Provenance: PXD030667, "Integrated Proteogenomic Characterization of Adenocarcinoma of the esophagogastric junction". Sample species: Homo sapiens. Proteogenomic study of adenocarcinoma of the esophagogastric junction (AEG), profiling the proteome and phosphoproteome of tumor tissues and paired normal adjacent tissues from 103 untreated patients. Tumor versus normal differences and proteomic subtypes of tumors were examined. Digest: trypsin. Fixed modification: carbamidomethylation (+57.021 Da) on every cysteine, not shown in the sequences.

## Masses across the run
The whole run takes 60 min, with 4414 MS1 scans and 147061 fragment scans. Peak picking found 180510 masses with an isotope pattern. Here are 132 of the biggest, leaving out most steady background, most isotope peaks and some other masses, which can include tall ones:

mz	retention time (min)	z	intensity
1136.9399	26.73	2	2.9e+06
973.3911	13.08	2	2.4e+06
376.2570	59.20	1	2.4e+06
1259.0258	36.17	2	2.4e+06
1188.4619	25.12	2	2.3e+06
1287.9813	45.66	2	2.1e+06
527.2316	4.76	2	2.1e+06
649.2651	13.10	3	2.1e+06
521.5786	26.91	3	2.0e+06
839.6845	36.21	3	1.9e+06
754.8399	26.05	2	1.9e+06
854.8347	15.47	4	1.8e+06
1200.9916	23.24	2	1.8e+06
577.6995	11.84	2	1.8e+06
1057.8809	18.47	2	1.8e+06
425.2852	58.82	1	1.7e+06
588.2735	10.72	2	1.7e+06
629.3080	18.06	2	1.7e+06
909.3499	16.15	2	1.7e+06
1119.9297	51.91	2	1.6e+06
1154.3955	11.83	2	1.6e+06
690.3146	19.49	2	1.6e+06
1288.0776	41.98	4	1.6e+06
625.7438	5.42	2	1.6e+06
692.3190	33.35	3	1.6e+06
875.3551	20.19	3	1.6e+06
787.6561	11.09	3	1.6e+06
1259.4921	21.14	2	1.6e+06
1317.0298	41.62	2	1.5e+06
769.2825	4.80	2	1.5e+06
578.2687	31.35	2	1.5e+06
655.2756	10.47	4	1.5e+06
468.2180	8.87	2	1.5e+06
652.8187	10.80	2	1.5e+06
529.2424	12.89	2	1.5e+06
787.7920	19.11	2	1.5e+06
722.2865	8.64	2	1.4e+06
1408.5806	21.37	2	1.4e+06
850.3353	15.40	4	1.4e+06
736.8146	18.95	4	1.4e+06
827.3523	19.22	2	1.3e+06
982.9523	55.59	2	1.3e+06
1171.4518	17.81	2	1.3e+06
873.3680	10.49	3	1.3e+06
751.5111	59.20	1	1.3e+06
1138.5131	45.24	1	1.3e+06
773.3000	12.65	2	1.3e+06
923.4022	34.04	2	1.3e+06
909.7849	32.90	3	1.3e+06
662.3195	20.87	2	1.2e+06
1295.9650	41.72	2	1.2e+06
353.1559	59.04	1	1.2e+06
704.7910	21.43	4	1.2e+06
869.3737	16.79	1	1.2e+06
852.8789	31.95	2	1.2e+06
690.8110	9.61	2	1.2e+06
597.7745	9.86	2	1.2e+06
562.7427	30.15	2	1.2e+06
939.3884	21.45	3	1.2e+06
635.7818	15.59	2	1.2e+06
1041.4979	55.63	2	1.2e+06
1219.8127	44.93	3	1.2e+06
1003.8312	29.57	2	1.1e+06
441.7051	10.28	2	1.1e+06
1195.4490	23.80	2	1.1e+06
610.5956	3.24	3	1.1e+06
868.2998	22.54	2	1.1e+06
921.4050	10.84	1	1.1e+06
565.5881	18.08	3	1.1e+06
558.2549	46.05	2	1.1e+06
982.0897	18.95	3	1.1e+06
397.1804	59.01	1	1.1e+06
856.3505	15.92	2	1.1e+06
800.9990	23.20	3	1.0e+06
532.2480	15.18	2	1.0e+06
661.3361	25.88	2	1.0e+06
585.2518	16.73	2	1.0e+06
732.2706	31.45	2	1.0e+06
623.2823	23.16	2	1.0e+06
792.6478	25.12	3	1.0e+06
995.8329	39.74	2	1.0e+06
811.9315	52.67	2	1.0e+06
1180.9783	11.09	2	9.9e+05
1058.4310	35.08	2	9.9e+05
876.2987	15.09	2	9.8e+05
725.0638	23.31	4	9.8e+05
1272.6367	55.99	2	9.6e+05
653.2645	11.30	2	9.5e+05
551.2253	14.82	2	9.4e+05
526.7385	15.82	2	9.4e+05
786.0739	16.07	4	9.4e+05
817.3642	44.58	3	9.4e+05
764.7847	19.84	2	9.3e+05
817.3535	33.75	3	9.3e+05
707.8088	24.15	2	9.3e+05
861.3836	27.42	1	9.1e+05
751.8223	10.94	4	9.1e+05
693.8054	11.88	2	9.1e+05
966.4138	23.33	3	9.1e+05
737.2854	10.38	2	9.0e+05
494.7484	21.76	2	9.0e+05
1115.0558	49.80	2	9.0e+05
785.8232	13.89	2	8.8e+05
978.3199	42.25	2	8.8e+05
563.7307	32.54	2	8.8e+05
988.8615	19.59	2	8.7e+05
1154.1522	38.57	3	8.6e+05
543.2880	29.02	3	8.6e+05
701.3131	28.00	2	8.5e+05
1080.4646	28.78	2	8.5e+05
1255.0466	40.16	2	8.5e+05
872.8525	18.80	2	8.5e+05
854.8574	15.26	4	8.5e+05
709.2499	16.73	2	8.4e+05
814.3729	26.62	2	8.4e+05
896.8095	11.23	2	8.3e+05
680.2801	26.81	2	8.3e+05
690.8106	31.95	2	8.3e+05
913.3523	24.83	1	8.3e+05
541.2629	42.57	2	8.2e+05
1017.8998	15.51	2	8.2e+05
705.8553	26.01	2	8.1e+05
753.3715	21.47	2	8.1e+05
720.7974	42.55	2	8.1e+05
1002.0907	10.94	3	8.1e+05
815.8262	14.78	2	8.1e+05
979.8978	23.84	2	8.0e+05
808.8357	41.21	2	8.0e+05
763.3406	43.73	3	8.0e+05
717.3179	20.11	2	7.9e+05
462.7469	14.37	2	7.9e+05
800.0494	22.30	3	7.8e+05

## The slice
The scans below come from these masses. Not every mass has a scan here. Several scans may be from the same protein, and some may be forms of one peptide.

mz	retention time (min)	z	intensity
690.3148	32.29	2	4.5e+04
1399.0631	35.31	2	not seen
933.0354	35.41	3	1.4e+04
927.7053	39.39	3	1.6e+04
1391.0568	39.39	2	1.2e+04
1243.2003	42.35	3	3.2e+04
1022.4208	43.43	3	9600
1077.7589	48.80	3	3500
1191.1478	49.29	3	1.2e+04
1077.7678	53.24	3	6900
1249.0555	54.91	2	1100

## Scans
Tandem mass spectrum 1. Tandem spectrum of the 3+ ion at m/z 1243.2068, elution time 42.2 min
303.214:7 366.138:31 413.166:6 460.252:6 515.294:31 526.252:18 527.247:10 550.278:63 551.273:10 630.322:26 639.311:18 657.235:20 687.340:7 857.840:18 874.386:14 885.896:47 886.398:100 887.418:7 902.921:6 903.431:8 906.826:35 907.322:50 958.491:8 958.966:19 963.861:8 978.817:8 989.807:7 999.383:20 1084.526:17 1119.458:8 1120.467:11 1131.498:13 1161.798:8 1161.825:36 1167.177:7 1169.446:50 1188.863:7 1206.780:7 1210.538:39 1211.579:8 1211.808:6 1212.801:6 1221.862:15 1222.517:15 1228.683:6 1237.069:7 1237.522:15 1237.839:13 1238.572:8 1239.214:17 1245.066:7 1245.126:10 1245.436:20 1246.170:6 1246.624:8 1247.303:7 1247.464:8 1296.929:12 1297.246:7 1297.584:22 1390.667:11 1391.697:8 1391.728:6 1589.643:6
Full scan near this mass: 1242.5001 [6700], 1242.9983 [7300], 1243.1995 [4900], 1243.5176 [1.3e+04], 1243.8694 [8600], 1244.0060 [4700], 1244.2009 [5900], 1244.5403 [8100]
Proposed peptide: MLPHAPGVQM[+15.9949]QAIPEDAIPEES[+79.9663]GDEDEDDPDKR
Probability correct: 90%
From: Histone deacetylase 1 (HDAC1, Q13547)
Identified fragments: 303.21 y2; 413.17 internal PEDA; 515.29 y4; 526.25 internal PEDAI; 550.28 b5; 630.32 y5; 639.31 b12++; 687.34 b13-NH3++; 857.84 y15-H3PO4++; 874.39 y7; 906.83 y15++; 907.32 y15++ 13C; 1120.47 y20-H3PO4++; 1161.83 y31+++; 1169.45 y20++; 1210.54 precursor-H3PO4+++; 1221.86 precursor-CH4SO+++; 1237.52 precursor-NH3+++; 1589.64 y28++

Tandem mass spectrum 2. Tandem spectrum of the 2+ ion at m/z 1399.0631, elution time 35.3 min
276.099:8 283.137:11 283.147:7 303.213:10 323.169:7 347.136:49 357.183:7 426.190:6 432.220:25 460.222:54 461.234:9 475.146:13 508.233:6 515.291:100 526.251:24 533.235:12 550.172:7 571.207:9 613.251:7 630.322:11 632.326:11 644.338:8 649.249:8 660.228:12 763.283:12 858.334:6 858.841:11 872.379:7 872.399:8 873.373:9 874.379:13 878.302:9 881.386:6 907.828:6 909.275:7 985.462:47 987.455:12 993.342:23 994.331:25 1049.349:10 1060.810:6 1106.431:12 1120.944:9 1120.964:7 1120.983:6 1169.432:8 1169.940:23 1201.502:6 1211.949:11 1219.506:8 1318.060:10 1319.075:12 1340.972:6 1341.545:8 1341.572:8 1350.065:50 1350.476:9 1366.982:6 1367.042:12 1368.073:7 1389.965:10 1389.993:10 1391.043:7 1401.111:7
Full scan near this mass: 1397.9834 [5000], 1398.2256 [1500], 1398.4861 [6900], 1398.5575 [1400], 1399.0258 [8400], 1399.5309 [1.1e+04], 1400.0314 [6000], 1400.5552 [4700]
Against scan 1, the neutral mass is about 930.49 Da lighter. The peaks in common include scan 1's y2, y4, y5, y7 and y20++.
Proposed peptide: M[+15.9949]QAIPEDAIPEES[+79.9663]GDEDEDDPDKR
Probability correct: 80%
Could also be: something unlisted, 20%
From: Histone deacetylase 1 (HDAC1, Q13547), if the peptide is right
Identified fragments: 276.10 b2; 283.14 b3-CH4SO; 303.21 y2; 347.14 b3; 460.22 b4; 515.29 y4; 526.25 internal PEDAI; 630.32 y5; 872.38 b8; 874.38 y7; 985.46 b9; 1169.43 y20++; 1350.07 precursor-H3PO4++; 1367.04 precursor-CH4SO++

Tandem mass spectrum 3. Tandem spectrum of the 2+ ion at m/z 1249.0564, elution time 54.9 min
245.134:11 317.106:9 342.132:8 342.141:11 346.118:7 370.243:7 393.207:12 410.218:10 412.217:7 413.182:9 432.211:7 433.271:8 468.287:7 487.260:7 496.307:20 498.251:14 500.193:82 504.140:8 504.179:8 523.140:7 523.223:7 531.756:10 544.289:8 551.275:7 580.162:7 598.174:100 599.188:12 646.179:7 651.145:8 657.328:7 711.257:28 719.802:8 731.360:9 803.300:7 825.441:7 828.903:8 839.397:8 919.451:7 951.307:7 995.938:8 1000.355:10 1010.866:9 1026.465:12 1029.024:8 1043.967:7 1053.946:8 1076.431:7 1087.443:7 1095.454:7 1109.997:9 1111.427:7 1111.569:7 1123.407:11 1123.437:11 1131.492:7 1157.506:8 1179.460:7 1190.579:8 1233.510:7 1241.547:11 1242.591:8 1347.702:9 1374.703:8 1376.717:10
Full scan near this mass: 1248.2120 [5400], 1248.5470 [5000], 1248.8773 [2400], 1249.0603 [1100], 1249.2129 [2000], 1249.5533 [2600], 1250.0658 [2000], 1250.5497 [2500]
Proposed peptide: MLPHAPGVQMQAIPEDAIPEES[+79.9663]G
Probability correct: 60%
Could also be: something unlisted, 40%
From: Histone deacetylase 1 (HDAC1, Q13547), if the peptide is right
Identified fragments: 245.13 b2; 500.19 y5-H3PO4; 523.14 internal PEES[+79.9663]; 580.16 y5-H2O; 598.17 y5; 711.26 y6; 1123.41 y10; 1190.58 b11; 1374.70 b13

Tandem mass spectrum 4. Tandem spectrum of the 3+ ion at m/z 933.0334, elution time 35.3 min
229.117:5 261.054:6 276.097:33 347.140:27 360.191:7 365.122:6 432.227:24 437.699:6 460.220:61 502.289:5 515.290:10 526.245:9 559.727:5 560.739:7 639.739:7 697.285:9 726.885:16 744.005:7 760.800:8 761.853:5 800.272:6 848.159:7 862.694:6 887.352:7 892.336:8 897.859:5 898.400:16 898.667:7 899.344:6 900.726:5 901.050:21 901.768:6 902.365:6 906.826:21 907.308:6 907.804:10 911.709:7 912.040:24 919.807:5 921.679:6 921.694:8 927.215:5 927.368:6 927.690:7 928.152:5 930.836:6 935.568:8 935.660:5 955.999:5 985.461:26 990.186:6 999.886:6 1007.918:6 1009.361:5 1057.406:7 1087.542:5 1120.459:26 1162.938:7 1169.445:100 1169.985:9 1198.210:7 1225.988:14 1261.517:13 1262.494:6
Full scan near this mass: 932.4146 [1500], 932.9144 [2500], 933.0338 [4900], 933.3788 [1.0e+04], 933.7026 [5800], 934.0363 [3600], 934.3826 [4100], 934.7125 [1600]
Relative to scan 1, this peptide measures about 930.52 Da lighter. Recurring here: that scan's y4, y15++ and y20++.
Proposed peptide: M[+15.9949]QAIPEDAIPEES[+79.9663]GDEDEDDPDKR
Probability correct: 90%
From: Histone deacetylase 1 (HDAC1, Q13547)
Identified fragments: 276.10 b2; 347.14 b3; 432.23 a4; 437.70 y7++; 460.22 b4; 515.29 y4; 559.73 y9++; 906.83 y15++; 911.71 precursor-CH4SO+++; 927.37 precursor-NH3+++; 985.46 b9; 1120.46 y20-H3PO4++; 1169.45 y20++; 1225.99 y21++; 1261.52 y22++

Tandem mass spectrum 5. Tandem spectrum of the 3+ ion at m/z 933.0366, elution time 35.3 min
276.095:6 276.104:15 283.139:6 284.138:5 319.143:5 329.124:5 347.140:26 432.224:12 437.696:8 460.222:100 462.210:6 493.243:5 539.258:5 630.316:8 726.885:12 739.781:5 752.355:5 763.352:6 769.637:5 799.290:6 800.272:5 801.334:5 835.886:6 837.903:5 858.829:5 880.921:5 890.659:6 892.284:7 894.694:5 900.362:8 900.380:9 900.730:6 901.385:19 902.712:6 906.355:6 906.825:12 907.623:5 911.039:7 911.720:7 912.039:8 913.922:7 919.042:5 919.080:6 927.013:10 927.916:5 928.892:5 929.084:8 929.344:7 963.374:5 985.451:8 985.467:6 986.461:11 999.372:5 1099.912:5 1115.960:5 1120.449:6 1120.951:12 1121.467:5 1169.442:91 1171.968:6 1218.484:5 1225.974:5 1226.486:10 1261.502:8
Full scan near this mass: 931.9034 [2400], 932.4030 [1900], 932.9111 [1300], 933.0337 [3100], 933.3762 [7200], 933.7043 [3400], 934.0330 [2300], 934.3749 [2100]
Same precursor as scan 4 and at about the same time. Recurring here: that scan's b3, b4, b9, y7++, y15++, y20++, y21++ and y22++.
Proposed peptide: M[+15.9949]QAIPEDAIPEES[+79.9663]GDEDEDDPDKR
Probability correct: 90%
From: Histone deacetylase 1 (HDAC1, Q13547)
Identified fragments: 276.10 b2; 283.14 b3-CH4SO; 319.14 a3; 329.12 b3-H2O; 347.14 b3; 432.22 a4; 437.70 y7++; 460.22 b4; 539.26 b5-H2O; 630.32 y5; 801.33 b7; 900.38 precursor-H3PO4+++; 906.83 y15++; 963.37 y16++; 985.47 b9; 1120.45 y20-H3PO4++; 1120.95 y20-H3PO4++ 13C; 1169.44 y20++; 1225.97 y21++; 1226.49 y21++ 13C; 1261.50 y22++

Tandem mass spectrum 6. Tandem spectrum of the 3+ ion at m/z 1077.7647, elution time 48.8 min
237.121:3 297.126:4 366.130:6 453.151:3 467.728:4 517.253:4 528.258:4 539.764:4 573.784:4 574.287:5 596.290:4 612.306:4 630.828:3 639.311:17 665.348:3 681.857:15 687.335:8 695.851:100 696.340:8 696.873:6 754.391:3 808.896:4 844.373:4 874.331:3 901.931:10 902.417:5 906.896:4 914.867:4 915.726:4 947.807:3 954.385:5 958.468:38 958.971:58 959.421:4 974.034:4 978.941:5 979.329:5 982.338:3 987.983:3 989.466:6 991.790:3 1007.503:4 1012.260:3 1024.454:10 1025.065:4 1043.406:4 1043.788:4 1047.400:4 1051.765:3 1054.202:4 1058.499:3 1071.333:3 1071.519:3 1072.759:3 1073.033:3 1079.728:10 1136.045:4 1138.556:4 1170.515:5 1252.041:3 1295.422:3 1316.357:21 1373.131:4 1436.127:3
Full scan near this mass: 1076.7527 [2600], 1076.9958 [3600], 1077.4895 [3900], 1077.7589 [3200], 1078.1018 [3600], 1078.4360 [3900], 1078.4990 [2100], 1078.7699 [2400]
Proposed peptide: M[+15.9949]LPHAPGVQMQAIPEDAIPEES[+79.9663]GDEDEDD
Probability correct: 50%
Could also be: MLPHAPGVQM[+15.9949]QAIPEDAIPEES[+79.9663]GDEDEDD, 30%; something unlisted, 20%
From: Histone deacetylase 1 (HDAC1, Q13547)
Identified fragments for the leading candidate: 539.76 b10++; 639.31 b12++; 687.34 b13-NH3++; 695.85 b13++; 808.90 b15++; 901.93 b17++; 958.47 b18++; 958.97 b18++ 13C; 1071.52 b20++; 1136.05 b21++; 1316.36 y11

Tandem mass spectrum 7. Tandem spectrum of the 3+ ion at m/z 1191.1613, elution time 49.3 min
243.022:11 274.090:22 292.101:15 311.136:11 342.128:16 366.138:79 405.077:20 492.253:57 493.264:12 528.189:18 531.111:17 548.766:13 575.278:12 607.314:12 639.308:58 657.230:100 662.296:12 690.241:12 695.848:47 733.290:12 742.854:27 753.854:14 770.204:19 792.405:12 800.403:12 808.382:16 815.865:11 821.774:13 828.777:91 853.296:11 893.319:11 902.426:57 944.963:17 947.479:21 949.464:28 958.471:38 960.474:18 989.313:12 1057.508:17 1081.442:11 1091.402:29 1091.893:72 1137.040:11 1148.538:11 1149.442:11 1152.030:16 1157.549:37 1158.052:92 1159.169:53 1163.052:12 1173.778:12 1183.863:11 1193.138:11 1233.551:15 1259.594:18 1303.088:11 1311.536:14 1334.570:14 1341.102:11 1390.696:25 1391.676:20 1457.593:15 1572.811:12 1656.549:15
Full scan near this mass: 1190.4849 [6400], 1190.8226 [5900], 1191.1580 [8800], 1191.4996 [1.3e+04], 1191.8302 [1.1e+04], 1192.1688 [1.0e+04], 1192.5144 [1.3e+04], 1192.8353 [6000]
Proposed peptide: M[+15.9949]LPHAPGVQMQAIPEDAIPEES[+79.9663]GDEDEDDPDK
Probability correct: 35%
Could also be: MLPHAPGVQM[+15.9949]QAIPEDAIPEES[+79.9663]GDEDEDDPDK, 20%; something unlisted, 45%
From: Histone deacetylase 1 (HDAC1, Q13547), if the peptide is right
Identified fragments for the leading candidate: 342.13 internal PED; 639.31 b12++; 695.85 b13++; 828.78 y14++; 947.48 b9; 949.46 b18-H2O++; 958.47 b18++; 1091.40 y19++; 1259.59 b12-H2O; 1390.70 b13; 1656.55 y14

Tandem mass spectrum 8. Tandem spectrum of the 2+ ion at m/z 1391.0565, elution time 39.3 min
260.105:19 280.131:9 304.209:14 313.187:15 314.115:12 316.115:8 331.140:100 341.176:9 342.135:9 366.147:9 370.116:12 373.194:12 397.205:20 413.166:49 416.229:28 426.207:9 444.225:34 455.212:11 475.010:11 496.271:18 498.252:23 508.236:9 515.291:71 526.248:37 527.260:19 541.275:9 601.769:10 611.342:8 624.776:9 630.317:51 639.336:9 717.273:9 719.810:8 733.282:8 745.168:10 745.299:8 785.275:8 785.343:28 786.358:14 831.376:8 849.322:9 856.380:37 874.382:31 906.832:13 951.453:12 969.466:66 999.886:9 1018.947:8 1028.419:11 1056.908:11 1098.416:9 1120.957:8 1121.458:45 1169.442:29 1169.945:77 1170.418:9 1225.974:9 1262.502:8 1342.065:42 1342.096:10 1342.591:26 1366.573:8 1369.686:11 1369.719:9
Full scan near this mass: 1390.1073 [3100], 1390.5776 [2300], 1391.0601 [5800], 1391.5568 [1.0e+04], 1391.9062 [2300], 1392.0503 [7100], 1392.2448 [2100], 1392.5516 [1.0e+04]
Relative to scan 4, this peptide measures about 15.98 Da lighter. Shared peaks include that scan's y4, y15++, y20++ and y21++. Moved by the same mass: that scan's b9 to 969.47.
Proposed peptide: MQAIPEDAIPEES[+79.9663]GDEDEDDPDKR
Probability correct: 90%
From: Histone deacetylase 1 (HDAC1, Q13547)
Identified fragments: 260.11 b2; 313.19 internal QAI; 314.12 b3-NH3; 331.14 b3; 397.21 internal DAIP; 413.17 internal PEDA; 416.23 a4; 444.23 b4; 455.21 internal IPED; 515.29 y4; 526.25 internal PEDAI; 541.28 b5; 630.32 y5; 785.34 b7; 856.38 b8; 874.38 y7; 906.83 y15++; 951.45 b9-H2O; 969.47 b9; 1169.44 y20++; 1169.95 y20++ 13C; 1225.97 y21++; 1342.07 precursor-H3PO4++

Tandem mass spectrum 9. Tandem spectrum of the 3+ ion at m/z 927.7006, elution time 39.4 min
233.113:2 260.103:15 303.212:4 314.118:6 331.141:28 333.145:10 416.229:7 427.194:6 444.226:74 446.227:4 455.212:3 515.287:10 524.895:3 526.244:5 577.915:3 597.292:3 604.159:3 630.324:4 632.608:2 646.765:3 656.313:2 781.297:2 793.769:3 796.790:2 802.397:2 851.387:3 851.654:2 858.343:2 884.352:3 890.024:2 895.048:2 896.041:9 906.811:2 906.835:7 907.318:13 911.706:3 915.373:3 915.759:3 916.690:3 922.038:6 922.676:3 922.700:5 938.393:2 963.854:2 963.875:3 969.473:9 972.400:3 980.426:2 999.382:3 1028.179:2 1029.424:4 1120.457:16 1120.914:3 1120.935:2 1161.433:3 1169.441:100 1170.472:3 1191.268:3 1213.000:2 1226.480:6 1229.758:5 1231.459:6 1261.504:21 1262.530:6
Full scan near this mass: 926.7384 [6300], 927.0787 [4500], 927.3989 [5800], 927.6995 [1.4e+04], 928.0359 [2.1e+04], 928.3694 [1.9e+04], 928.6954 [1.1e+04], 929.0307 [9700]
The same neutral mass as scan 8, in a different charge state and at about the same time. Shared peaks include that scan's b2, b3, b4, b9, y4, y5, y15++ and y20++.
Proposed peptide: MQAIPEDAIPEES[+79.9663]GDEDEDDPDKR
Probability correct: 90%
From: Histone deacetylase 1 (HDAC1, Q13547)
Identified fragments: 260.10 b2; 303.21 y2; 314.12 b3-NH3; 331.14 b3; 416.23 a4; 427.19 b4-NH3; 444.23 b4; 455.21 internal IPED; 515.29 y4; 526.24 internal PEDAI; 630.32 y5; 793.77 y13++; 895.05 precursor-H3PO4+++; 906.84 y15++; 922.04 precursor-NH3+++; 969.47 b9; 972.40 y8-NH3; 1120.46 y20-H3PO4++; 1120.91 y19++; 1169.44 y20++; 1261.50 y22++

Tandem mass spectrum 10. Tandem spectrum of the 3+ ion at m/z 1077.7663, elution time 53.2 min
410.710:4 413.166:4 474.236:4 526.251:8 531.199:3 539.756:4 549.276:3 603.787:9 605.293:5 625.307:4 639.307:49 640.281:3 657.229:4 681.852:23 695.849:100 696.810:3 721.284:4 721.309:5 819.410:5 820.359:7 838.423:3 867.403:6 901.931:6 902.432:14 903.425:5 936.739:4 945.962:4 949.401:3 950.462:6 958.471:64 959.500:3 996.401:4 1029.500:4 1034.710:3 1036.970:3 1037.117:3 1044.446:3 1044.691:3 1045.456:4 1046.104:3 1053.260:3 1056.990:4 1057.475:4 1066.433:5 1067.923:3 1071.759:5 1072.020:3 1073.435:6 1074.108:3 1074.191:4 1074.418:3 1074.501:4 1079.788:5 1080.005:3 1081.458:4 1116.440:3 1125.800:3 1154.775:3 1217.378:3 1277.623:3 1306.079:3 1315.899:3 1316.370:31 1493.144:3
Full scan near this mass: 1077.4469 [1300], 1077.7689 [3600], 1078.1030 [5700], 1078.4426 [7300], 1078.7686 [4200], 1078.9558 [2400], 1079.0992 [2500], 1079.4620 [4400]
Proposed peptide: M[+15.9949]LPHAPGVQMQAIPEDAIPEES[+79.9663]GDEDEDD
Probability correct: 85%
Could also be: something unlisted, 15%
From: Histone deacetylase 1 (HDAC1, Q13547)
Identified fragments: 413.17 internal PEDA; 474.24 b9++; 526.25 internal PEDAI; 539.76 b10++; 603.79 b11++; 639.31 b12++; 695.85 b13++; 819.41 b8; 901.93 b17++; 958.47 b18++; 1071.76 precursor-H2O+++; 1277.62 b12; 1316.37 y11

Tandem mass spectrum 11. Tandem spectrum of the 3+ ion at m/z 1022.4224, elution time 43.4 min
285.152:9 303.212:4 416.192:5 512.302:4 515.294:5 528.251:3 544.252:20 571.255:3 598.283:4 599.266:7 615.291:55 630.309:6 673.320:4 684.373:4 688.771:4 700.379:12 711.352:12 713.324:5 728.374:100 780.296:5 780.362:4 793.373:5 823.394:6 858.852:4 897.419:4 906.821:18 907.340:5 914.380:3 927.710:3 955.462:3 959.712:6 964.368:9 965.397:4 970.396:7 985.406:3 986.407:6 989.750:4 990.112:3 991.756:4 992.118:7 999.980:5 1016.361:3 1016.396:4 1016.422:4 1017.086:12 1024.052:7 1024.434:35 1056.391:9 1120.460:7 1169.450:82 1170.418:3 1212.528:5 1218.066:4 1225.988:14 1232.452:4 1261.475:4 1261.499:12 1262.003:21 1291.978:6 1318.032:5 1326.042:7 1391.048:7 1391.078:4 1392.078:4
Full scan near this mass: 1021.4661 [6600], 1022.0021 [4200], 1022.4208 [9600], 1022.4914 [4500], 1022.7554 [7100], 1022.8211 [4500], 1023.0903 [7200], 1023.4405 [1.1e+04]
Relative to scan 8, the neutral mass is about 284.15 Da heavier. The peaks in common include that scan's y4, y5, y15++, y20++ and y21++. Moved by the same mass: scan 8's b2 to 544.25 (b5 here), b3 to 615.29 (b6 here), b4 to 728.37 (b7 here).
Proposed peptide: GVQMQAIPEDAIPEES[+79.9663]GDEDEDDPDKR
Probability correct: 90%
From: Histone deacetylase 1 (HDAC1, Q13547)
Identified fragments: 285.15 b3; 303.21 y2; 416.19 b4; 515.29 y4; 544.25 b5; 615.29 b6; 630.31 y5; 700.38 a7; 711.35 b7-NH3; 728.37 b7; 906.82 y15++; 914.38 y16-H3PO4++; 989.75 precursor-H3PO4+++; 1016.42 precursor-H2O+++; 1056.39 y18++; 1120.46 y20-H3PO4++; 1169.45 y20++; 1212.53 y22-H3PO4++; 1225.99 y21++; 1261.50 y22++; 1262.00 y22++ 13C; 1391.05 y24++

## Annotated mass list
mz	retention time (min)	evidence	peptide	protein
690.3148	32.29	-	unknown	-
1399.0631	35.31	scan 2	M[+15.9949]QAIPEDAIPEES[+79.9663]GDEDEDDPDKR (uncertain)	HDAC1, if the peptide is right
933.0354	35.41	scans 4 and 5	M[+15.9949]QAIPEDAIPEES[+79.9663]GDEDEDDPDKR	HDAC1
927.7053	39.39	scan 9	MQAIPEDAIPEES[+79.9663]GDEDEDDPDKR	HDAC1
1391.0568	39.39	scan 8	MQAIPEDAIPEES[+79.9663]GDEDEDDPDKR	HDAC1
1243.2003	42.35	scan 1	MLPHAPGVQM[+15.9949]QAIPEDAIPEES[+79.9663]GDEDEDDPDKR	HDAC1
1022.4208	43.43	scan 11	GVQMQAIPEDAIPEES[+79.9663]GDEDEDDPDKR	HDAC1
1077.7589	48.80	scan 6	M[+15.9949]LPHAPGVQMQAIPEDAIPEES[+79.9663]GDEDEDD (site uncertain)	HDAC1
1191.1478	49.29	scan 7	M[+15.9949]LPHAPGVQMQAIPEDAIPEES[+79.9663]GDEDEDDPDK (only a guess)	HDAC1, if the peptide is right
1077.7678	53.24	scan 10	M[+15.9949]LPHAPGVQMQAIPEDAIPEES[+79.9663]GDEDEDD	HDAC1
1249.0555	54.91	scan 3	MLPHAPGVQMQAIPEDAIPEES[+79.9663]G (uncertain)	HDAC1, if the peptide is right

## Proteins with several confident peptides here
- Scans 1, 4, 5, 6, 8, 9, 10 and 11: 4 peptides of Histone deacetylase 1 (HDAC1, Q13547). These scans cover residues 372-404 of its 482 residues. Scans 2, 3 and 7 may belong here too.